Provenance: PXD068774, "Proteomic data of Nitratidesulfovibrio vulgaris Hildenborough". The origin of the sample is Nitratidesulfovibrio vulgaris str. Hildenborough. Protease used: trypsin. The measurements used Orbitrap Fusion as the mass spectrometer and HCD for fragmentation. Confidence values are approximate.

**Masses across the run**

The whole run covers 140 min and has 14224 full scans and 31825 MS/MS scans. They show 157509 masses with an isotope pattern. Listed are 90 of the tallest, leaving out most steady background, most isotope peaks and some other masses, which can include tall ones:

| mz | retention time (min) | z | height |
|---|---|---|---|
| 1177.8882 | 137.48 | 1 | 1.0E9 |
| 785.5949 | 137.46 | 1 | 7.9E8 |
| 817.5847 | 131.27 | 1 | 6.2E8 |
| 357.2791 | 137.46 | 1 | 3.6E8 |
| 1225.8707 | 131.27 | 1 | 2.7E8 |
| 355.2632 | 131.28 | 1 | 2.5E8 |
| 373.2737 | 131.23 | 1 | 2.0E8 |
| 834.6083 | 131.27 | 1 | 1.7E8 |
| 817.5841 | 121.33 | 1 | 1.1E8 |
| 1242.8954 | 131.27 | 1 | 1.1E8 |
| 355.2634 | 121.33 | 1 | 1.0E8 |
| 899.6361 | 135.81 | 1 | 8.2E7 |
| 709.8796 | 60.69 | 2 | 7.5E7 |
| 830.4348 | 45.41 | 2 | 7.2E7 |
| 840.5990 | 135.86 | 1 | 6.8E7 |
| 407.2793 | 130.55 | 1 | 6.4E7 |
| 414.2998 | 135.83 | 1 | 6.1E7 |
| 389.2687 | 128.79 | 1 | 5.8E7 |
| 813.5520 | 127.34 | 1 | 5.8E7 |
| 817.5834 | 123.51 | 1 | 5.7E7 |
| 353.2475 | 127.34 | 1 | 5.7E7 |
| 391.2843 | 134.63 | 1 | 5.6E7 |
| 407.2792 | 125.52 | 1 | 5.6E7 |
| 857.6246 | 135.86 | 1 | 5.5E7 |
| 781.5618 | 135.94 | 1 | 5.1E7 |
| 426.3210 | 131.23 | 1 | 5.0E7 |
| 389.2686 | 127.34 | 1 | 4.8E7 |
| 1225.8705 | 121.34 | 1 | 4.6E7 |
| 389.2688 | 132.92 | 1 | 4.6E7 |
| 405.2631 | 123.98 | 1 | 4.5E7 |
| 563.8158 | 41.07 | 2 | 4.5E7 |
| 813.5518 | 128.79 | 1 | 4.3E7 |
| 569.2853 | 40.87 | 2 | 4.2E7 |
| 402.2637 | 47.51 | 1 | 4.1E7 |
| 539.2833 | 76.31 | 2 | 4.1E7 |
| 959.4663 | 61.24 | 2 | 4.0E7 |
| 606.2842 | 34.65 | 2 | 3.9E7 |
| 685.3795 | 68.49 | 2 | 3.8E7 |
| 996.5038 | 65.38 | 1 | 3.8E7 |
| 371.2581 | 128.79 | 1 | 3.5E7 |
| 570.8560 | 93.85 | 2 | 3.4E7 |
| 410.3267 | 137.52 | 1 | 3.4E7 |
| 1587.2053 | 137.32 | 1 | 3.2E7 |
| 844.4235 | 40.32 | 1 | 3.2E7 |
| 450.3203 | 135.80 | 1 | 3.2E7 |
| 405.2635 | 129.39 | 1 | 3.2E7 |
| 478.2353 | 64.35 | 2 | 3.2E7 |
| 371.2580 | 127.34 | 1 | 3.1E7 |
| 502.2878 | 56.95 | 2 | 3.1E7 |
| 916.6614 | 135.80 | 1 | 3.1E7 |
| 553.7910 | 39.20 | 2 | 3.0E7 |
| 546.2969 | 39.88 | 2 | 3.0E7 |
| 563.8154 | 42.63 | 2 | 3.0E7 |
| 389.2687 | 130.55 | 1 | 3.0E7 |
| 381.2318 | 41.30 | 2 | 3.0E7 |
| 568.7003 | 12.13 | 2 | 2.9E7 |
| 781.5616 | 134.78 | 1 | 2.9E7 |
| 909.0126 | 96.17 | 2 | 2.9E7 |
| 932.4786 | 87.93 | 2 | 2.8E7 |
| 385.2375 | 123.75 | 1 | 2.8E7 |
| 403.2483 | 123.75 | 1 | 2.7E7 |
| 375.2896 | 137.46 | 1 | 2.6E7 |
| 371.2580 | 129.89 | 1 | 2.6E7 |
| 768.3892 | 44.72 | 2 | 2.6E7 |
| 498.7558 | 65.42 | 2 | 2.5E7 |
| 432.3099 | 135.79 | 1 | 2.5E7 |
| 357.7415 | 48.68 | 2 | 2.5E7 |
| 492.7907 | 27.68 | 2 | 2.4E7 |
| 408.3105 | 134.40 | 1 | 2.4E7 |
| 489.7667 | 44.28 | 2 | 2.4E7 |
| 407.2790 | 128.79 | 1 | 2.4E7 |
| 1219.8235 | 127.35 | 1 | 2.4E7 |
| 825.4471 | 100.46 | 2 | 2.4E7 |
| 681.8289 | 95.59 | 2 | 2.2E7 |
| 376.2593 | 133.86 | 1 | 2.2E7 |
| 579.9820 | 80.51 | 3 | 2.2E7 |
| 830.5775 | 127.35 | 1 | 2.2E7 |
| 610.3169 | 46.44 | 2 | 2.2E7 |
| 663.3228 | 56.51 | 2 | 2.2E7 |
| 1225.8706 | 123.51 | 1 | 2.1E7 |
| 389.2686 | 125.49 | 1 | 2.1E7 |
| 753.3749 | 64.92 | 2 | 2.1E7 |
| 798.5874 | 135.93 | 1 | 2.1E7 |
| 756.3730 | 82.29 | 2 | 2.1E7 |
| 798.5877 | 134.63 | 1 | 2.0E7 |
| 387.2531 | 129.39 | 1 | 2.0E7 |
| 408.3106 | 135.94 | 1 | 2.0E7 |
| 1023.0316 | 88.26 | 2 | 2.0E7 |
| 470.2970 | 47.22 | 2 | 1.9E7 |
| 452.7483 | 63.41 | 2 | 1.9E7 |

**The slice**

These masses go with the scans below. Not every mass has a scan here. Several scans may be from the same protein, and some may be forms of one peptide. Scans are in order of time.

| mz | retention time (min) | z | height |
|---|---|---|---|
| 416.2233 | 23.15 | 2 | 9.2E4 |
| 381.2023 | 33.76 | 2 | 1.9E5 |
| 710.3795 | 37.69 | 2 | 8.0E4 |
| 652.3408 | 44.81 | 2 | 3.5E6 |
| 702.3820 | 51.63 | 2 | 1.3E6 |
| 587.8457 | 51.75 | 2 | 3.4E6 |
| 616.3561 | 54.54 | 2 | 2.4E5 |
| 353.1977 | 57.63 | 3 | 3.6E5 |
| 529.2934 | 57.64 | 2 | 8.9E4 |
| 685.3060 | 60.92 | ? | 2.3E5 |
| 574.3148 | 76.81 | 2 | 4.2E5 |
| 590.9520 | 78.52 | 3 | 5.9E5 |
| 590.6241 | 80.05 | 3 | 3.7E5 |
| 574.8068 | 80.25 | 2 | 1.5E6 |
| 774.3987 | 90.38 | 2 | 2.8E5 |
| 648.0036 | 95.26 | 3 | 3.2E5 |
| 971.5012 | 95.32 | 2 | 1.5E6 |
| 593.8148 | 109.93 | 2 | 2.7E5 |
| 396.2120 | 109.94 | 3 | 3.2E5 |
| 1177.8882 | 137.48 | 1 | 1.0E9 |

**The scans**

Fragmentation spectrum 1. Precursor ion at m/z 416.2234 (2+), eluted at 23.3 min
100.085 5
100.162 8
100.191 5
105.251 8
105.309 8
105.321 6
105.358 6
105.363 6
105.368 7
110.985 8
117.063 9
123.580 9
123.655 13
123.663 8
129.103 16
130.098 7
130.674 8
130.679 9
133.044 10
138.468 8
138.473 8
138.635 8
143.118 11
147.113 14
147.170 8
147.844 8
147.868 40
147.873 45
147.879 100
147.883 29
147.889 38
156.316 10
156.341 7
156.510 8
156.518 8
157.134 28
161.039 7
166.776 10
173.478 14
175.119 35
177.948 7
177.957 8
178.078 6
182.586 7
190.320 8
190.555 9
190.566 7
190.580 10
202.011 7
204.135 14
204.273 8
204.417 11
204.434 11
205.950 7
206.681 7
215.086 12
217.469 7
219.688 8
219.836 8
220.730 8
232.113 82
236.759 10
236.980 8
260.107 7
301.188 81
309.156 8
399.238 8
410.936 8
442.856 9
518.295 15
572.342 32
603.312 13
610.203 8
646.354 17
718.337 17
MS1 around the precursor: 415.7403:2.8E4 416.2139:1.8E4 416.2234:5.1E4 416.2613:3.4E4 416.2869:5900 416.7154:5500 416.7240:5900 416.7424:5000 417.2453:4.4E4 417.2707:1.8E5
Interpretation: C(+57.02)VISAPGK
Probability correct: 90%
Alternatives: none in contention
From: Glyceraldehyde-3-phosphate dehydrogenase (gap-2, Q72A53)
Peak assignments:
y_1-H2O 129.103
a_1 133.044
y_1 147.113
y_2 204.135
a_2 232.113
b_2 260.107
y_3 301.188
y_6 572.342

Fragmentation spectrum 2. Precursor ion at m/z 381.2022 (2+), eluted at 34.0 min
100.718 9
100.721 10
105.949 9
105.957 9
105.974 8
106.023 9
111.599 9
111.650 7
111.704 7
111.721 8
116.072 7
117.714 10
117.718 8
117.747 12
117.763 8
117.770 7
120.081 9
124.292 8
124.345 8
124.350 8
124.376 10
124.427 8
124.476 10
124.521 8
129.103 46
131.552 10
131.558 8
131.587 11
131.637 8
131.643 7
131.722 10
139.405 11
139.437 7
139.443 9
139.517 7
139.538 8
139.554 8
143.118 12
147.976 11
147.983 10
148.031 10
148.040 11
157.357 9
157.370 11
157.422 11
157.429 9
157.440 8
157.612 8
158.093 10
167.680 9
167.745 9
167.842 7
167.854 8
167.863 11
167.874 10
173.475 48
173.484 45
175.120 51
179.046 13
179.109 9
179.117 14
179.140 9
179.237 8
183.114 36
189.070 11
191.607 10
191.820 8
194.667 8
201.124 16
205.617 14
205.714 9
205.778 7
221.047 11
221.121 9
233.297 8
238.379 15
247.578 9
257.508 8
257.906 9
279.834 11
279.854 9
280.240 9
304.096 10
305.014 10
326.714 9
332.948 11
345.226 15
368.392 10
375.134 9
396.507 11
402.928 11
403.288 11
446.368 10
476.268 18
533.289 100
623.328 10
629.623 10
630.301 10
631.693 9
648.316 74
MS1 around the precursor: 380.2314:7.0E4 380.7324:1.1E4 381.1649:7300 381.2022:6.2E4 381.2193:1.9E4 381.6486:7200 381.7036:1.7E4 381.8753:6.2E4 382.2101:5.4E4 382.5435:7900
Interpretation: LDGMAVR
Probability correct: 99%
Alternatives: none in contention
From: Glyceraldehyde-3-phosphate dehydrogenase (gap-2, Q72A53)
Peak assignments:
y_1-NH3 158.093
y_1 175.120
a_2 201.124
int DGM 304.096
y_3 345.226
int DGMA 375.134
y_4 476.268
y_5 533.289
y_6-H2O 630.301
y_6 648.316

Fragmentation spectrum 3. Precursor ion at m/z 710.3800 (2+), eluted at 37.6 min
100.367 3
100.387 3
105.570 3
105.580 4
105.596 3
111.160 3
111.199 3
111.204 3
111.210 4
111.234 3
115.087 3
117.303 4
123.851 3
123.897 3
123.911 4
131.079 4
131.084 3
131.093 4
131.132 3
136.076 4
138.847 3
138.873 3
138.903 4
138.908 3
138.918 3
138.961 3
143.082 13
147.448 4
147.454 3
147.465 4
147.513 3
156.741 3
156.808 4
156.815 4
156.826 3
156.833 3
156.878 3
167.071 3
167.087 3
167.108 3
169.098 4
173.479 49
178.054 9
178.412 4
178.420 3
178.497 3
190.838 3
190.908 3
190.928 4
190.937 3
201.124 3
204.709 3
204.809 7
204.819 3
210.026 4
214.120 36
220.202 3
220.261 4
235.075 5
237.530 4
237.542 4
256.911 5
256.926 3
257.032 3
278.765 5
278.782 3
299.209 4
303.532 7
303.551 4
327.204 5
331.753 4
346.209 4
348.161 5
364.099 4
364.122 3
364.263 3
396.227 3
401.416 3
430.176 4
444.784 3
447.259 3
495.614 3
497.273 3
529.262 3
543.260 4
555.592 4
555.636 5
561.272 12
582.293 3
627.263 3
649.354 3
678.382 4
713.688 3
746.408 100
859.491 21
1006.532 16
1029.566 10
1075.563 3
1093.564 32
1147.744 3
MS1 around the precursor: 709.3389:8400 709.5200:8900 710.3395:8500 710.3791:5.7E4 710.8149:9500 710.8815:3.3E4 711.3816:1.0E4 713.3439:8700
Interpretation: AAALSM(+15.99)IPTTTGAAK
Probability correct: 99%
Alternatives: none in contention
From: Glyceraldehyde-3-phosphate dehydrogenase (gap-2, Q72A53)
Peak assignments:
a_2 115.087
b_2 143.082
y_2-NH3 201.124
b_3 214.120
int SM(+15.99) 235.075
a_4 299.209
b_4 327.204
y_4 346.209
int LSM(+15.99) 348.161
b_5-H2O 396.227
y_5 447.259
b_6-CH4SO 497.273
int PTTTGA 529.262
b_6-H2O 543.260
b_6 561.272
y_7 649.354
precursor-CH4SO²⁺ 678.382
y_8 746.408
y_9 859.491
y_10 1006.532
y_11-CH4SO 1029.566
y_11 1093.564

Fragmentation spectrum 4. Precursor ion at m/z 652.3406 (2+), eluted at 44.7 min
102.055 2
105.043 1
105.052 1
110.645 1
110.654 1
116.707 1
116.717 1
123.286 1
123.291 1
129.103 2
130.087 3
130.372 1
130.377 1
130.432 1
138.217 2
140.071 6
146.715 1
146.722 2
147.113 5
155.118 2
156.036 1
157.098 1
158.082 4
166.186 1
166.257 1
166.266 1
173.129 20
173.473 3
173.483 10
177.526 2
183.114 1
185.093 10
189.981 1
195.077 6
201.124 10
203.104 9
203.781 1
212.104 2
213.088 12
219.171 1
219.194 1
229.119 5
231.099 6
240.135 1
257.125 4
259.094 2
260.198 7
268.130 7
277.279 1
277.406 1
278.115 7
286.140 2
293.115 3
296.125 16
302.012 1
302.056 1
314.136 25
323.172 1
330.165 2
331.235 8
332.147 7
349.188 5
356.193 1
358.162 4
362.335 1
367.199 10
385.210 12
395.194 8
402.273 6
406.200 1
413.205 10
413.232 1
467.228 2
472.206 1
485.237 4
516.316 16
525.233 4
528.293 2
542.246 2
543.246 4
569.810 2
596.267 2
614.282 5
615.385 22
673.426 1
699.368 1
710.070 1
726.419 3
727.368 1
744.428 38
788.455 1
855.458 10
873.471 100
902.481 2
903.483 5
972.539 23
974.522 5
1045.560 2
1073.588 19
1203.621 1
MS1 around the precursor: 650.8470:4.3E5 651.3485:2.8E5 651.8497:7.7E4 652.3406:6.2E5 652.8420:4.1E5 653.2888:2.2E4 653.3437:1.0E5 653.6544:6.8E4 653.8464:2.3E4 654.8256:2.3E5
Interpretation: ETTVEEVNAALK
Probability correct: 99%
Alternatives: none in contention
From: Glyceraldehyde-3-phosphate dehydrogenase (gap-2, Q72A53)
Peak assignments:
a_1 102.055
y_1-H2O 129.103
y_1-NH3 130.087
y_1 147.113
int TV-CO 173.129
int TV-H2O 183.114
int TV 201.124
a_2 203.104
b_2-H2O 213.088
int VE 229.119
b_2 231.099
int NAA 257.125
int EE 259.094
y_2 260.198
b_3-H2O 314.136
int TVE 330.165
y_3 331.235
b_3 332.147
int VNAA 356.193
int VEE 358.162
y_4 402.273
b_4-H2O 413.205
int EEVN 472.206
y_5 516.316
y_10-H2O²⁺ 528.293
b_5-H2O 542.246
y_6 615.385
y_7-H2O 726.419
y_7 744.428
y_8-H2O 855.458
y_8 873.471
y_9 972.539
y_10 1073.588

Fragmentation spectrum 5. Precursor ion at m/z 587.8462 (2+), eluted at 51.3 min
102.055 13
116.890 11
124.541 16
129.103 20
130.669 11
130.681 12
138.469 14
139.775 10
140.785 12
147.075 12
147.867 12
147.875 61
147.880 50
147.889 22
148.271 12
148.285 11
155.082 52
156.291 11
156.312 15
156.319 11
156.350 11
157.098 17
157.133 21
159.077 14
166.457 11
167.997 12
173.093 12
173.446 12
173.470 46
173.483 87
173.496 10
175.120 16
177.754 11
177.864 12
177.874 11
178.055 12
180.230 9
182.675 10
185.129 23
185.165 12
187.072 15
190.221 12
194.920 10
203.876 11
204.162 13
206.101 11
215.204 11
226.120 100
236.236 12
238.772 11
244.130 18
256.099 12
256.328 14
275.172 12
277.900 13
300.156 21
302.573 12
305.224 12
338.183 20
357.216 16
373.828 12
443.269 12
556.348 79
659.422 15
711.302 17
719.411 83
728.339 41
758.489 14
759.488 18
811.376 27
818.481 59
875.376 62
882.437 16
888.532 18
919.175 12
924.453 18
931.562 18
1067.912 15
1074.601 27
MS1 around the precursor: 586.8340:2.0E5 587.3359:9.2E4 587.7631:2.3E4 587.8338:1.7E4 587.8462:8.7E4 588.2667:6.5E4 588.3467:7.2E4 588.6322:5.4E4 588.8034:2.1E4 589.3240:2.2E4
Interpretation: ATALVYPALAGK
Probability correct: 99%
Alternatives: none in contention
From: Glyceraldehyde-3-phosphate dehydrogenase (gap-2, Q72A53)
Peak assignments:
y_1-H2O 129.103
b_2-H2O 155.082
b_2 173.093
b_3-H2O 226.120
b_3 244.130
y_3 275.172
b_4 357.216
y_6 556.348
y_7 719.411
y_8 818.481
y_9 931.562

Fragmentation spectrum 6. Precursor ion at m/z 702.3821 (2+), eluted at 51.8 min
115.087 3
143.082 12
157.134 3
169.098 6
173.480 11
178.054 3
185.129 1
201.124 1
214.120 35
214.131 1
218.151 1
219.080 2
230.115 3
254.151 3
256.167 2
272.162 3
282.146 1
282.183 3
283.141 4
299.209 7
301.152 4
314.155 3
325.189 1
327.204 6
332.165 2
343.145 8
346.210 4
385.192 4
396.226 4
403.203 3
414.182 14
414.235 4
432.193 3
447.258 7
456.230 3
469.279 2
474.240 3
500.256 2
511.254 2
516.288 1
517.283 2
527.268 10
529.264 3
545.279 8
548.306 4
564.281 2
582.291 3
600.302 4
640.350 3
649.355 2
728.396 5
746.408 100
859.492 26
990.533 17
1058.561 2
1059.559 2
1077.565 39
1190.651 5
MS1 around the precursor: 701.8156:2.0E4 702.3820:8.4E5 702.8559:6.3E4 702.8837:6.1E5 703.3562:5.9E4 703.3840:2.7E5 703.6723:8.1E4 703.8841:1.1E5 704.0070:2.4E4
Against scan 3, the neutral mass is about 16.00 Da lighter. The peaks in common include scan 3's b_2, b_3, b_4, y_4, y_5, y_7, y_8 and y_9. Moved by the same mass: scan 3's b_6 to 545.279, y_10 to 990.533, y_11 to 1077.565.
Interpretation: AAALSMIPTTTGAAK
Probability correct: 99%
Alternatives: none in contention
From: Glyceraldehyde-3-phosphate dehydrogenase (gap-2, Q72A53)
Peak assignments:
a_2 115.087
b_2 143.082
int AL-CO 157.134
int AL 185.129
y_2-NH3 201.124
b_3 214.120
y_2 218.151
int SM 219.080
int TGA 230.115
int AAL 256.167
y_3-NH3 272.162
a_4 299.209
int TGAA 301.152
int LSM-H2O 314.155
b_4 327.204
int LSM 332.165
y_4 346.210
b_5-H2O 396.226
int ALSM 403.203
b_5 414.235
y_5 447.258
a_6 517.283
b_6-H2O 527.268
int PTTTGA 529.264
b_6 545.279
y_6 548.306
b_7-H2O 640.350
y_7 649.355
y_8-H2O 728.396
y_8 746.408
y_9 859.492
y_10 990.533
b_11 1058.561
y_11-H2O 1059.559
y_11 1077.565
y_12 1190.651

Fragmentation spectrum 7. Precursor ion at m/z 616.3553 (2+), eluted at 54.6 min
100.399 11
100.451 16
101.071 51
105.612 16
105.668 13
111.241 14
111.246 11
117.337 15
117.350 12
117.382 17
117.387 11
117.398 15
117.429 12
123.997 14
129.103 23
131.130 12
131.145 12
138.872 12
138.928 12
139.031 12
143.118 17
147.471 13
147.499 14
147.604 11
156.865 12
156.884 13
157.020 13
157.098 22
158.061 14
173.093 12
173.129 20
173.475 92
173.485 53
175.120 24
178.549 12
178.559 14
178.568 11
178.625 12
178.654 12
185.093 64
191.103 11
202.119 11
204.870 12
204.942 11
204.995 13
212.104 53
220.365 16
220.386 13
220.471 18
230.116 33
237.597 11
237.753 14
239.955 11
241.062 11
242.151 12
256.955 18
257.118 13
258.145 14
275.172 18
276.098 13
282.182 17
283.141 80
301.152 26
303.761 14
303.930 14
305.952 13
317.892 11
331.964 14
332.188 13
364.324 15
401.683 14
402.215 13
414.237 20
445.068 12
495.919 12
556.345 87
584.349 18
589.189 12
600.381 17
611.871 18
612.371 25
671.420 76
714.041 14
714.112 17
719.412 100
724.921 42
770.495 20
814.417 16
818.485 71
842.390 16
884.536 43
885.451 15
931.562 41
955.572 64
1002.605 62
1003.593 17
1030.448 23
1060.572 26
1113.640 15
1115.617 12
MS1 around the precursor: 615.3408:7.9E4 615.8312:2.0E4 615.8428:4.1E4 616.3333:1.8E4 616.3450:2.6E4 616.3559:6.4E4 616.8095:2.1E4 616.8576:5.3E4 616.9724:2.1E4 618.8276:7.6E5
Compared with scan 5, this peptide measures about 57.02 Da heavier. Recurring here: that scan's y_3, y_6, y_7, y_8 and y_9. Shifted by that mass: that scan's b_2 to 230.116, b_3 to 301.152, b_4 to 414.237.
Interpretation: (+57.02)-ATALVYPALAGK
Probability correct: 60%
Alternatives: none of these 40%
From: Glyceraldehyde-3-phosphate dehydrogenase (gap-2, Q72A53), if the peptide is right
Peak assignments:
a_1 101.071
y_1-H2O 129.103
a_2 202.119
b_2-H2O 212.104
b_2 230.116
int LAG 242.151
y_3-NH3 258.145
y_3 275.172
int PAL 282.182
b_3-H2O 283.141
b_3 301.152
b_4 414.237
y_6 556.345
y_7 719.412
y_8 818.485
y_9 931.562
y_10 1002.605

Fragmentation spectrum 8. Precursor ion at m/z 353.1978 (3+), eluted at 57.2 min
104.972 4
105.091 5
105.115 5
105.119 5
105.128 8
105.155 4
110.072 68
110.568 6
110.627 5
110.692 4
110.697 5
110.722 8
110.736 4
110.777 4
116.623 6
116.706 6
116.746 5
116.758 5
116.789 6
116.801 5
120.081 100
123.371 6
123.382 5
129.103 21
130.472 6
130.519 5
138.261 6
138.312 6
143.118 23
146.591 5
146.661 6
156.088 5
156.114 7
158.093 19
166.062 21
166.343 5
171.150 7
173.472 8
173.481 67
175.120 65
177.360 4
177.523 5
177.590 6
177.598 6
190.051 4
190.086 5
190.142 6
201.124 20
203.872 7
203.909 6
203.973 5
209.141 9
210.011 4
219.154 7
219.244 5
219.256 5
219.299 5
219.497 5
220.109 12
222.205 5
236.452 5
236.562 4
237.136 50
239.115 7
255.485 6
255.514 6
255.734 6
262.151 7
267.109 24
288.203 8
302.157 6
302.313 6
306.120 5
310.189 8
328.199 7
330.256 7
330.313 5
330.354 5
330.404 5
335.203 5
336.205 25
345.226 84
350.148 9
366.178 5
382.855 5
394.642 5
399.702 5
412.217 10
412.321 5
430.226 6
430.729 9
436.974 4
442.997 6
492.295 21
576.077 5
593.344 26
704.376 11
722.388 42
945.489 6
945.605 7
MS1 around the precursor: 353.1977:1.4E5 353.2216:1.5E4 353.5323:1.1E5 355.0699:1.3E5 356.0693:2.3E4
Interpretation: VVHETFGIR
Probability correct: 99%
Alternatives: none in contention
From: Glyceraldehyde-3-phosphate dehydrogenase (gap-2, Q72A53)
Peak assignments:
Imm-H 110.072
Imm-F 120.081
y_1-NH3 158.093
a_2 171.150
y_1 175.120
int VH-CO 209.141
int VH 237.136
int HE-CO 239.115
int HE 267.109
y_2 288.203
y_3-NH3 328.199
b_3 336.205
y_3 345.226
int VHE 366.178
y_7²⁺ 430.226
y_4 492.295
y_5 593.344
y_6-H2O 704.376
y_6 722.388

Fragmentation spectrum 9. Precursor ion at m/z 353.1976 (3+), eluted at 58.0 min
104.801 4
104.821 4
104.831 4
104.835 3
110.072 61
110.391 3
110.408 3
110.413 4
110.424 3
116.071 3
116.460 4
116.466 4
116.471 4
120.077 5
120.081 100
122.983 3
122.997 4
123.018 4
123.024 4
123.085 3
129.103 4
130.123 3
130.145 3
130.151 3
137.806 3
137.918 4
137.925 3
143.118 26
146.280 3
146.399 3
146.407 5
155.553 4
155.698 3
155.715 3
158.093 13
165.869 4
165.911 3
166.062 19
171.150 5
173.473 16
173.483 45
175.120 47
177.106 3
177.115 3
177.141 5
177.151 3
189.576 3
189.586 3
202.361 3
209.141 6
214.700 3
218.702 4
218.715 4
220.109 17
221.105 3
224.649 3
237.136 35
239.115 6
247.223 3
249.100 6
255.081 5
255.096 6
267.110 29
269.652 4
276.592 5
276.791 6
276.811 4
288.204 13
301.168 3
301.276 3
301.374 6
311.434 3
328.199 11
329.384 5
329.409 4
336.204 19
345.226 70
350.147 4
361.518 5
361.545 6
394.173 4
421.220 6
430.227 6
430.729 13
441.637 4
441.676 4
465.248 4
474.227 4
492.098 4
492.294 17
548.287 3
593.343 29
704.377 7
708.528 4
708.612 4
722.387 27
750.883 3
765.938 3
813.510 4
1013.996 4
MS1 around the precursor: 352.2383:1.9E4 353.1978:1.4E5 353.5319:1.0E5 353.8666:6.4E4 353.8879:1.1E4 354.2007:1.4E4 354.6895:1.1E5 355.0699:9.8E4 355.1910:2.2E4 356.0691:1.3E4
The same precursor as scan 8. The peaks in common include scan 8's b_3, y_1, y_2, y_3, y_4, y_5, y_6 and y_7²⁺.
Interpretation: VVHETFGIR
Probability correct: 99%
Alternatives: none in contention
From: Glyceraldehyde-3-phosphate dehydrogenase (gap-2, Q72A53)
Peak assignments:
Imm-H 110.072
Imm-F 120.081
y_1-NH3 158.093
a_2 171.150
y_1 175.120
int VH-CO 209.141
int VH 237.136
int HE-CO 239.115
int HE-H2O 249.100
int HE 267.110
y_2 288.204
y_3-NH3 328.199
b_3 336.204
y_3 345.226
y_7-H2O²⁺ 421.220
y_7²⁺ 430.227
b_4 465.248
y_4 492.294
b_5-H2O 548.287
y_5 593.343
y_6-H2O 704.377
y_6 722.387

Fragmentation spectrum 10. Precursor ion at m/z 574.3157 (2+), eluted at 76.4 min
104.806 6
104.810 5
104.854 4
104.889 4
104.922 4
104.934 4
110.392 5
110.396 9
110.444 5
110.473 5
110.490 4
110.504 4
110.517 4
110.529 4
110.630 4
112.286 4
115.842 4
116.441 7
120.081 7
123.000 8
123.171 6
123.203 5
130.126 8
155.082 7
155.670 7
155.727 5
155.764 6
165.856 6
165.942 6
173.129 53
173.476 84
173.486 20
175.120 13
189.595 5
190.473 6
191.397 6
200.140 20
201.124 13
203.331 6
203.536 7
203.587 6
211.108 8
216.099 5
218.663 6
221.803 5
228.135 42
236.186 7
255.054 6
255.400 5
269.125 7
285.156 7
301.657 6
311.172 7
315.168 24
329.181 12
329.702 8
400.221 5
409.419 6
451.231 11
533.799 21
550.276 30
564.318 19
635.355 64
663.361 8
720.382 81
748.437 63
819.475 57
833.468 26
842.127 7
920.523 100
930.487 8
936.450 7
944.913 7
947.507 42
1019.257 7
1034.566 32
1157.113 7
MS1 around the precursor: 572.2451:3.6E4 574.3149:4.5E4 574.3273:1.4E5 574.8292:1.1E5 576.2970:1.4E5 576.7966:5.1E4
Interpretation: SLNLGINGFGR
Probability correct: 99%
Alternatives: none in contention
From: Glyceraldehyde-3-phosphate dehydrogenase (gap-2, Q72A53)
Peak assignments:
Imm-F 120.081
a_2 173.129
y_1 175.120
b_2 201.124
int NLG 285.156
b_3 315.168
y_5 550.276
y_6 663.361
y_7 720.382
y_8 833.468
y_9-NH3 930.487
y_9 947.507
Apparently also in the isolation window: INTALALFER/2 at m/z 574.33, with b_2 228.135, b_3 329.181, b_4 400.221, y_3 451.231, y_4 564.318, y_5 635.355, y_6 748.437, y_7 819.475, y_8 920.523, y_9 1034.566

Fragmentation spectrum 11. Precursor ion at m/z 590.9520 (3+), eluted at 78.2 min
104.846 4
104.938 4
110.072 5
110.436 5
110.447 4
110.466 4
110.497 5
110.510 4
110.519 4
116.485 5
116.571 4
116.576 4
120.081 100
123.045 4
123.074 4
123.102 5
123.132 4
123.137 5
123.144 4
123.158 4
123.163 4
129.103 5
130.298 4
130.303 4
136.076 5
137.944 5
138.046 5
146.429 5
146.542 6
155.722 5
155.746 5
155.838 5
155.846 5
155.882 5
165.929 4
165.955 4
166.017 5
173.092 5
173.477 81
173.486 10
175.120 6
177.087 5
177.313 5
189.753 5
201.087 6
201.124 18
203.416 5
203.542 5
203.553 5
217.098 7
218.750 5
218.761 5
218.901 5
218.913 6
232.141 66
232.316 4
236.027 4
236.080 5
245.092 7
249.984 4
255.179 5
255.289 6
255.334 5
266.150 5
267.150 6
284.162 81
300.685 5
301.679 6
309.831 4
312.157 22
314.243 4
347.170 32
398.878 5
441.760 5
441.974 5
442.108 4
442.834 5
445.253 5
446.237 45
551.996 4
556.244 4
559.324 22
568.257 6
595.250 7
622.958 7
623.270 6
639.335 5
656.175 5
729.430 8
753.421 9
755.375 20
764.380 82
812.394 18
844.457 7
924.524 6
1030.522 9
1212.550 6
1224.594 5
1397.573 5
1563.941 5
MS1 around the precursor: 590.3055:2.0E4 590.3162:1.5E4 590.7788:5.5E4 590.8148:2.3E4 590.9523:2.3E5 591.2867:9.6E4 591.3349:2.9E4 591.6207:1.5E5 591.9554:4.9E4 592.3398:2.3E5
Interpretation: FNGEVGHDADGLIVN(+0.98)GR
Probability correct: 99%
Alternatives: none in contention
From: Glyceraldehyde-3-phosphate dehydrogenase (gap-2, Q72A53)
Peak assignments:
Imm-H 110.072
y_2²⁺ 116.576
Imm-F 120.081
y_1 175.120
y_2 232.141
b_2-NH3 245.092
y_3 347.170
y_4 446.237
y_5 559.324
y_7 729.430
y_15²⁺ 755.375
y_16²⁺ 812.394
y_8 844.457
y_10 1030.522
y_12 1224.594

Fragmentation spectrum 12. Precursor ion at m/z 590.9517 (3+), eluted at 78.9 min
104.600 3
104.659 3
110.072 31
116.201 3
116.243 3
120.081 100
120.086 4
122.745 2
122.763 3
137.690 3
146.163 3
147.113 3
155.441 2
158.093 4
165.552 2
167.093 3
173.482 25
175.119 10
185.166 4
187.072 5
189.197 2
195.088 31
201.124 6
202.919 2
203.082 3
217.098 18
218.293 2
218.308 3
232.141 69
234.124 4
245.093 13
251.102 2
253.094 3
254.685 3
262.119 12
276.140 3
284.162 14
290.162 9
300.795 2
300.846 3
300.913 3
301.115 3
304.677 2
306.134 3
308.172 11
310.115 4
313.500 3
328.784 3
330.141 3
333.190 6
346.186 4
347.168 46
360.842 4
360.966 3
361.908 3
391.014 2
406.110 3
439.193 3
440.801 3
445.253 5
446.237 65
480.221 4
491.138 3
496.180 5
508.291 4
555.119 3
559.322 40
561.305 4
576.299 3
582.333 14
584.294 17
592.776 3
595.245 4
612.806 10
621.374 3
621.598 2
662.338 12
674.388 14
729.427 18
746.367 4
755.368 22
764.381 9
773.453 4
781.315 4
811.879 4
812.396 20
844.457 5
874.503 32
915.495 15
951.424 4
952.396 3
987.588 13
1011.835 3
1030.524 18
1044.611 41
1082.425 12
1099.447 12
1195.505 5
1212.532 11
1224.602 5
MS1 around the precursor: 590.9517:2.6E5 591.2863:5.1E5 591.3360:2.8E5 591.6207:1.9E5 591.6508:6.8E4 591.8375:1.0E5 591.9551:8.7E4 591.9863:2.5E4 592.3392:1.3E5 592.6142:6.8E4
The same precursor as scan 11. Shared peaks include that scan's y_4, y_5, y_7, y_8, y_10, y_12, y_15²⁺ and y_16²⁺.
Interpretation: FNGEVGHDADGLIVN(+0.98)GR
Probability correct: 99%
Alternatives: none in contention
From: Glyceraldehyde-3-phosphate dehydrogenase (gap-2, Q72A53)
Peak assignments:
Imm-H 110.072
Imm-F 120.081
y_1-NH3 158.093
int GH-CO 167.093
y_1 175.119
int GE 187.072
int GH 195.088
y_2 232.141
a_2 234.124
b_2-NH3 245.093
int HD 253.094
b_2 262.119
int NGE 301.115
int GHD 310.115
y_3-NH3 330.141
y_3 347.168
y_4 446.237
y_5 559.322
y_11²⁺ 584.294
y_12²⁺ 612.806
y_13²⁺ 662.338
y_7 729.427
y_15-H2O²⁺ 746.367
y_15²⁺ 755.368
y_16²⁺ 812.396
y_8 844.457
y_9 915.495
y_10 1030.524
b_11-NH3 1082.425
b_11 1099.447
b_12-NH3 1195.505
b_12 1212.532
y_12 1224.602

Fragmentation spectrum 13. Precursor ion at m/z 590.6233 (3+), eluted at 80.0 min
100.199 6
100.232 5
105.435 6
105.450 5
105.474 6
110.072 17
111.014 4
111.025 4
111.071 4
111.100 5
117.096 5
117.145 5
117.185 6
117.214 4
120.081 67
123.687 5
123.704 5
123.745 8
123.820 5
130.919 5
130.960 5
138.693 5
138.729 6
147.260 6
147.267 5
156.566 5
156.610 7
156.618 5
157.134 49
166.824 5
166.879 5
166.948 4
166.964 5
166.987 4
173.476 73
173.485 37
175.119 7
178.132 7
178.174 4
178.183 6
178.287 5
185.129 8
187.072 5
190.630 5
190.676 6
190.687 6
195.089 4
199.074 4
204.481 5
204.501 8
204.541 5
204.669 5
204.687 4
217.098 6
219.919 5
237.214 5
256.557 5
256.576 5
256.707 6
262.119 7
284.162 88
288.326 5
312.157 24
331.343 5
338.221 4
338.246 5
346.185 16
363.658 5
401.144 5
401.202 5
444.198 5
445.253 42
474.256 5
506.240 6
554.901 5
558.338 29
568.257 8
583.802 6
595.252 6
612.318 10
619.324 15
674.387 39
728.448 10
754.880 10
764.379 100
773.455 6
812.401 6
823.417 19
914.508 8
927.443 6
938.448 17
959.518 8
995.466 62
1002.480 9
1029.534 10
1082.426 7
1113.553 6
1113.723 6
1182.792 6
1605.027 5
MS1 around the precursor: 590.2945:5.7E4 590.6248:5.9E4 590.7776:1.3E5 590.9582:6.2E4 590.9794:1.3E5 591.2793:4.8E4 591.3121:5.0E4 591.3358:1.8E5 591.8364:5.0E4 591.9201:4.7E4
Against scan 12, the neutral mass is about 0.99 Da lighter. The peaks in common include that scan's b_2 and y_1. Shifted by that mass: scan 12's y_3 to 346.185, y_4 to 445.253, y_5 to 558.338, y_7 to 728.448, y_9 to 914.508.
Interpretation: FNGEVGHDADGLIVNGR
Probability correct: 99%
Alternatives: none in contention
From: Glyceraldehyde-3-phosphate dehydrogenase (gap-2, Q72A53)
Peak assignments:
Imm-H 110.072
Imm-F 120.081
y_1 175.119
b_2 262.119
y_3 346.185
y_4 445.253
y_5 558.338
y_11²⁺ 583.802
y_12²⁺ 612.318
y_7 728.448
y_15²⁺ 754.880
y_9 914.508
y_10 1029.534
b_11-NH3 1082.426
Apparently also in the isolation window: VVGQEEAVDAVSEAVLR/3 at m/z 590.98, with y_6 674.387, y_7 773.455, b_9 927.443, y_9 959.518

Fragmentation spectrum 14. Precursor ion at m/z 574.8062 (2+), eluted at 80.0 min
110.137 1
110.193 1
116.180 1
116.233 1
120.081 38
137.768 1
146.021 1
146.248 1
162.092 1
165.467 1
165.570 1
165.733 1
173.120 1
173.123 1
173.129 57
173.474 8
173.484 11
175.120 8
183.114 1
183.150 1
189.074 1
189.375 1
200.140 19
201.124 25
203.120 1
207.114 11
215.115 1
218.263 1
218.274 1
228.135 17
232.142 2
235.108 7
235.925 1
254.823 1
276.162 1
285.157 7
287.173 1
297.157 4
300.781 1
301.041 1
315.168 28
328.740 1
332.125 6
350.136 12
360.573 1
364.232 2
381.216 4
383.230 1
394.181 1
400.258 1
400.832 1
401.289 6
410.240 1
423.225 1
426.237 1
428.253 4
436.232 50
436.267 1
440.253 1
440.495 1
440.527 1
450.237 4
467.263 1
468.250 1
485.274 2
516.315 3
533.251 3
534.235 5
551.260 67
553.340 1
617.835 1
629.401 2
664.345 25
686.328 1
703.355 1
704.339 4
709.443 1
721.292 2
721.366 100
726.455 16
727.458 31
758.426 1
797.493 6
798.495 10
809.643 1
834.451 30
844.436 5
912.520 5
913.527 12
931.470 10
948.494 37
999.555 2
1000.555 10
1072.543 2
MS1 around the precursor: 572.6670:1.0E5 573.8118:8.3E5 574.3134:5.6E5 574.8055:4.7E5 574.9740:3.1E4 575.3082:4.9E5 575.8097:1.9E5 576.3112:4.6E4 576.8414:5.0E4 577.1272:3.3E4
Against scan 10, the neutral mass is about 0.98 Da heavier. Recurring here: scan 10's b_2, b_3 and y_1. Shifted by that mass: that scan's y_5 to 551.260, y_6 to 664.345, y_7 to 721.366, y_8 to 834.451, y_9 to 948.494.
Interpretation: SLNLGIN(+0.98)GFGR
Probability correct: 99%
Alternatives: none in contention
From: Glyceraldehyde-3-phosphate dehydrogenase (gap-2, Q72A53)
Peak assignments:
Imm-F 120.081
a_2 173.129
y_1 175.120
b_2-H2O 183.114
int LN-CO 200.140
b_2 201.124
y_2-NH3 215.115
int LN 228.135
y_2 232.142
int NLG 285.157
a_3 287.173
b_3-H2O 297.157
b_3 315.168
a_4 400.258
b_4-H2O 410.240
b_4 428.253
y_4 436.232
b_5-H2O 467.263
b_5-NH3 468.250
b_5 485.274
y_5-NH3 534.235
y_5 551.260
y_6 664.345
y_7-NH3 704.339
y_7 721.366
y_8 834.451
y_9-NH3 931.470
y_9 948.494

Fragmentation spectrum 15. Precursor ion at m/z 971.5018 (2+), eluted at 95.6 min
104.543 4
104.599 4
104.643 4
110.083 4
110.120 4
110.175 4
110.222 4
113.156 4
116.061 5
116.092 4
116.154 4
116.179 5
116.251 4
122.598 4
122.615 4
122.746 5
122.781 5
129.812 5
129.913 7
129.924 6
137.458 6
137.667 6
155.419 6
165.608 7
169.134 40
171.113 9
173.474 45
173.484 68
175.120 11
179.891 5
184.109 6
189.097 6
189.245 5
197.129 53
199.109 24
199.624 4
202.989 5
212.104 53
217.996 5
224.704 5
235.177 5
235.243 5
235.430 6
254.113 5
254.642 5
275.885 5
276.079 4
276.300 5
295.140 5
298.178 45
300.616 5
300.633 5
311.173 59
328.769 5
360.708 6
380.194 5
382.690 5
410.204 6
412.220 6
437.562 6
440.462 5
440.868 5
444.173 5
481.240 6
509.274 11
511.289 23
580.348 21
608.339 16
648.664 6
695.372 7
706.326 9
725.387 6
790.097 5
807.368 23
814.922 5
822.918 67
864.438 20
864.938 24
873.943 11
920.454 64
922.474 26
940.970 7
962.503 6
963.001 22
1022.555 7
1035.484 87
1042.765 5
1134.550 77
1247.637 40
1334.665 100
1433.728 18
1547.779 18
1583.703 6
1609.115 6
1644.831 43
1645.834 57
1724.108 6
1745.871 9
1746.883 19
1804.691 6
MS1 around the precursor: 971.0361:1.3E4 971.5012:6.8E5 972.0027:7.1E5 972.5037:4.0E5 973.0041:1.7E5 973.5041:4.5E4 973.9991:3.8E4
Interpretation: VPTPNVSLVDLTC(+57.02)ELER
Probability correct: 99%
Alternatives: none in contention
From: Glyceraldehyde-3-phosphate dehydrogenase (gap-2, Q72A53)
Peak assignments:
a_2 169.134
int PT-CO 171.113
y_1 175.120
int PN-CO 184.109
b_2 197.129
int PT 199.109
int PN 212.104
b_3 298.178
int PNV 311.173
int PTPN 410.204
int TPNV 412.220
b_5 509.274
int PNVSL 511.289
a_6 580.348
b_6 608.339
b_7 695.372
y_5 706.326
y_6 807.368
y_14²⁺ 822.918
y_15-H2O²⁺ 864.438
y_15-NH3²⁺ 864.938
y_7 920.454
precursor-H2O²⁺ 962.503
precursor-NH3²⁺ 963.001
b_10 1022.555
y_8 1035.484
y_9 1134.550
y_10 1247.637
y_11 1334.665
y_12 1433.728
y_13 1547.779
y_14 1644.831
y_14 iso1 1645.834
y_15 1745.871

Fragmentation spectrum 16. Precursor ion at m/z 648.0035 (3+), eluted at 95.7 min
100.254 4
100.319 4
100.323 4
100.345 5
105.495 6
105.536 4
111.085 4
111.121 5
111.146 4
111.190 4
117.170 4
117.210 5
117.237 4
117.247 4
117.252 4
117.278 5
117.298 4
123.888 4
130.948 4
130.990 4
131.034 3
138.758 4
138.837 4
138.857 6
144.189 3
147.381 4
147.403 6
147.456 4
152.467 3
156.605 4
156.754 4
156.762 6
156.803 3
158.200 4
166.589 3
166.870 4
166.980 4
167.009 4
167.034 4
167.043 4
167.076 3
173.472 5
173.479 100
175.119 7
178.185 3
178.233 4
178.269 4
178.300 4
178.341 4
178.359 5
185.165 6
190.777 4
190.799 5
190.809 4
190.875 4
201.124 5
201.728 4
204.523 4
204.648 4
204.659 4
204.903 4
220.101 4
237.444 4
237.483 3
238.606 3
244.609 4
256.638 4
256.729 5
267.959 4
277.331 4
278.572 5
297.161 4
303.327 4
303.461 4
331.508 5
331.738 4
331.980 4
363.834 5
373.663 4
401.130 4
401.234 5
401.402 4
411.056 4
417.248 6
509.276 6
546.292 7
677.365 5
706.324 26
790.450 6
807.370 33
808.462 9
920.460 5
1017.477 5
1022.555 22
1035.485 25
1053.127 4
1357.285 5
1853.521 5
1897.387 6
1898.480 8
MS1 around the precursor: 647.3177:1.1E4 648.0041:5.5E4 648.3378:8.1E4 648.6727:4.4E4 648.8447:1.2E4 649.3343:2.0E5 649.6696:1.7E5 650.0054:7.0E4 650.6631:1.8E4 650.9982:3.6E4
The same neutral mass as scan 15, at another charge and at about the same time. The peaks in common include that scan's b_5, b_10, y_1, y_5, y_6, y_7 and y_8.
Interpretation: VPTPNVSLVDLTC(+57.02)ELER
Probability correct: 99%
Alternatives: none in contention
From: Glyceraldehyde-3-phosphate dehydrogenase (gap-2, Q72A53)
Peak assignments:
y_1 175.119
y_3 417.248
b_5 509.276
y_4 546.292
b_7-H2O 677.365
y_5 706.324
b_8-H2O 790.450
y_6 807.370
b_8 808.462
y_7 920.460
y_8-H2O 1017.477
b_10 1022.555
y_8 1035.485

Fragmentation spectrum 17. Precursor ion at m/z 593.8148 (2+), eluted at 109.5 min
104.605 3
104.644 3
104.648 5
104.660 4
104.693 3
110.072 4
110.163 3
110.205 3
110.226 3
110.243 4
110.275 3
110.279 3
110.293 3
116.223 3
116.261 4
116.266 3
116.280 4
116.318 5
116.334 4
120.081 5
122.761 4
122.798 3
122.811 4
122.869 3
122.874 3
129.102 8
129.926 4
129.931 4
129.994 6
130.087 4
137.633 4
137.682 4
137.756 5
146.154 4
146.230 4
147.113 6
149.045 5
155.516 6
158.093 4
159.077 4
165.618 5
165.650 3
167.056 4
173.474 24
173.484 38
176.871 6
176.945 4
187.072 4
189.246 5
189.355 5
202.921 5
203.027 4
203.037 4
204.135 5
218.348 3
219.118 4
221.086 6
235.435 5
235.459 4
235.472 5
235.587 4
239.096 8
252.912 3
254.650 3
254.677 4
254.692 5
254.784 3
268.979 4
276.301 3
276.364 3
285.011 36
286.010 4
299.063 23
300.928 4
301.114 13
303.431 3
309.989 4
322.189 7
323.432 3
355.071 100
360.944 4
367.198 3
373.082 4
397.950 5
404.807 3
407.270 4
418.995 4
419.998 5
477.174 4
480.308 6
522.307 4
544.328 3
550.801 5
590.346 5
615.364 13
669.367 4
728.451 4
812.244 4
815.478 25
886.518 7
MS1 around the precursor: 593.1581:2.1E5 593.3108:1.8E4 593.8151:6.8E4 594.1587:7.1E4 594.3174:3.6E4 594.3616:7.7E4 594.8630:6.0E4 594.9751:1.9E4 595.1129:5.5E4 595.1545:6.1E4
Interpretation: ADNASLAHLFK
Probability correct: 90%
Alternatives: none in contention
From: Glyceraldehyde-3-phosphate dehydrogenase (gap-2, Q72A53)
Peak assignments:
Imm-H 110.072
Imm-F 120.081
y_1-H2O 129.102
y_1-NH3 130.087
y_1 147.113
a_2 159.077
b_2 187.072
b_3 301.114
y_3 407.270
y_4 544.328
y_5 615.364
y_6 728.451
y_7 815.478
y_8 886.518

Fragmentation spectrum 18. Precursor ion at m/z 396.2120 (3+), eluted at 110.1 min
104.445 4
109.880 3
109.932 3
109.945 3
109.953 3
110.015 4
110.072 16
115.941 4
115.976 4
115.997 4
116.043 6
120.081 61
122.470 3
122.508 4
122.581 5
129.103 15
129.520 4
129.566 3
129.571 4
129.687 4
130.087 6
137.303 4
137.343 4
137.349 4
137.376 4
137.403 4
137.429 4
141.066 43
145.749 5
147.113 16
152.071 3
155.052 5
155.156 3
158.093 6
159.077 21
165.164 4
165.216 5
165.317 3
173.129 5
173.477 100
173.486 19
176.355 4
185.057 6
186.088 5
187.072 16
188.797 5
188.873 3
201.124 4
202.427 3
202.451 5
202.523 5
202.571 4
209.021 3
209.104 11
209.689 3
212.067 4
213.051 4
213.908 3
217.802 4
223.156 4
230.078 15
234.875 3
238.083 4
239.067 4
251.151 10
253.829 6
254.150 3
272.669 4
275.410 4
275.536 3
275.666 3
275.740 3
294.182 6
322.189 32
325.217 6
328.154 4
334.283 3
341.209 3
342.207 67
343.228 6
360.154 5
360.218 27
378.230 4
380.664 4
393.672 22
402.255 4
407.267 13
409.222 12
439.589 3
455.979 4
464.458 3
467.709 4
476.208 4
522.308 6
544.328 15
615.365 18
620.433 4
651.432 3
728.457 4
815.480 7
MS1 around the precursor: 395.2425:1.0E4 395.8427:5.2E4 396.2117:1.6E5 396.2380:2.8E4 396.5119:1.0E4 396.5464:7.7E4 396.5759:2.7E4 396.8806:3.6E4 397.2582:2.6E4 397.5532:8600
Same neutral mass as scan 17, at another charge. Shared peaks include scan 17's b_2, y_1, y_3, y_4, y_5, y_6 and y_7.
Interpretation: ADNASLAHLFK
Probability correct: 99%
Alternatives: none in contention
From: Glyceraldehyde-3-phosphate dehydrogenase (gap-2, Q72A53)
Peak assignments:
Imm-H 110.072
Imm-F 120.081
y_1-H2O 129.103
y_1-NH3 130.087
y_1 147.113
a_2 159.077
b_2 187.072
y_4²⁺ 272.669
y_2 294.182
int LAH 322.189
y_3 407.267
int SLAH 409.222
y_4 544.328
y_5 615.365
y_6 728.457
y_7 815.480

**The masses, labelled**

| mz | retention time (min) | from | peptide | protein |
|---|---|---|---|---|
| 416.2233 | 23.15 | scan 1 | C(+57.02)VISAPGK | gap-2 |
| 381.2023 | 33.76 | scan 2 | LDGMAVR | gap-2 |
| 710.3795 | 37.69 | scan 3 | AAALSM(+15.99)IPTTTGAAK | gap-2 |
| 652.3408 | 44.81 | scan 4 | ETTVEEVNAALK | gap-2 |
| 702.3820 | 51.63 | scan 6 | AAALSMIPTTTGAAK | gap-2 |
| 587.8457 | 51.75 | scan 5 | ATALVYPALAGK | gap-2 |
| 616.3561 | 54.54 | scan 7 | (+57.02)-ATALVYPALAGK (uncertain) | gap-2, if the peptide is right |
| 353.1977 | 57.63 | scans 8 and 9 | VVHETFGIR | gap-2 |
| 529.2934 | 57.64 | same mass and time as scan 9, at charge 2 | VVHETFGIR | gap-2 |
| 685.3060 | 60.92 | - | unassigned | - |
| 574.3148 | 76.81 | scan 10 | SLNLGINGFGR | gap-2 |
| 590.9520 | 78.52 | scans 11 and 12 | FNGEVGHDADGLIVN(+0.98)GR | gap-2 |
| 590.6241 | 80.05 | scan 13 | FNGEVGHDADGLIVNGR | gap-2 |
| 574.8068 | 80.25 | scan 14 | SLNLGIN(+0.98)GFGR | gap-2 |
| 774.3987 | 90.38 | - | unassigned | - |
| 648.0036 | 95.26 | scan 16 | VPTPNVSLVDLTC(+57.02)ELER | gap-2 |
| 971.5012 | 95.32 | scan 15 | VPTPNVSLVDLTC(+57.02)ELER | gap-2 |
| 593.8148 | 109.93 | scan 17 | ADNASLAHLFK | gap-2 |
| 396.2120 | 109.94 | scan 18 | ADNASLAHLFK | gap-2 |
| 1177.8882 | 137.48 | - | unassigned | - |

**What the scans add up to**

- Scans 1, 2, 3, 4, 5, 6, 8, 9, 10, 11, 12, 13, 14, 15, 16, 17 and 18: 10 peptides of Glyceraldehyde-3-phosphate dehydrogenase (gap-2, Q72A53). These scans cover residues 2-12, 36-46, 54-70, 116-123, 162-170 and 199-261 of its 333 residues. Scan 7 may belong here too.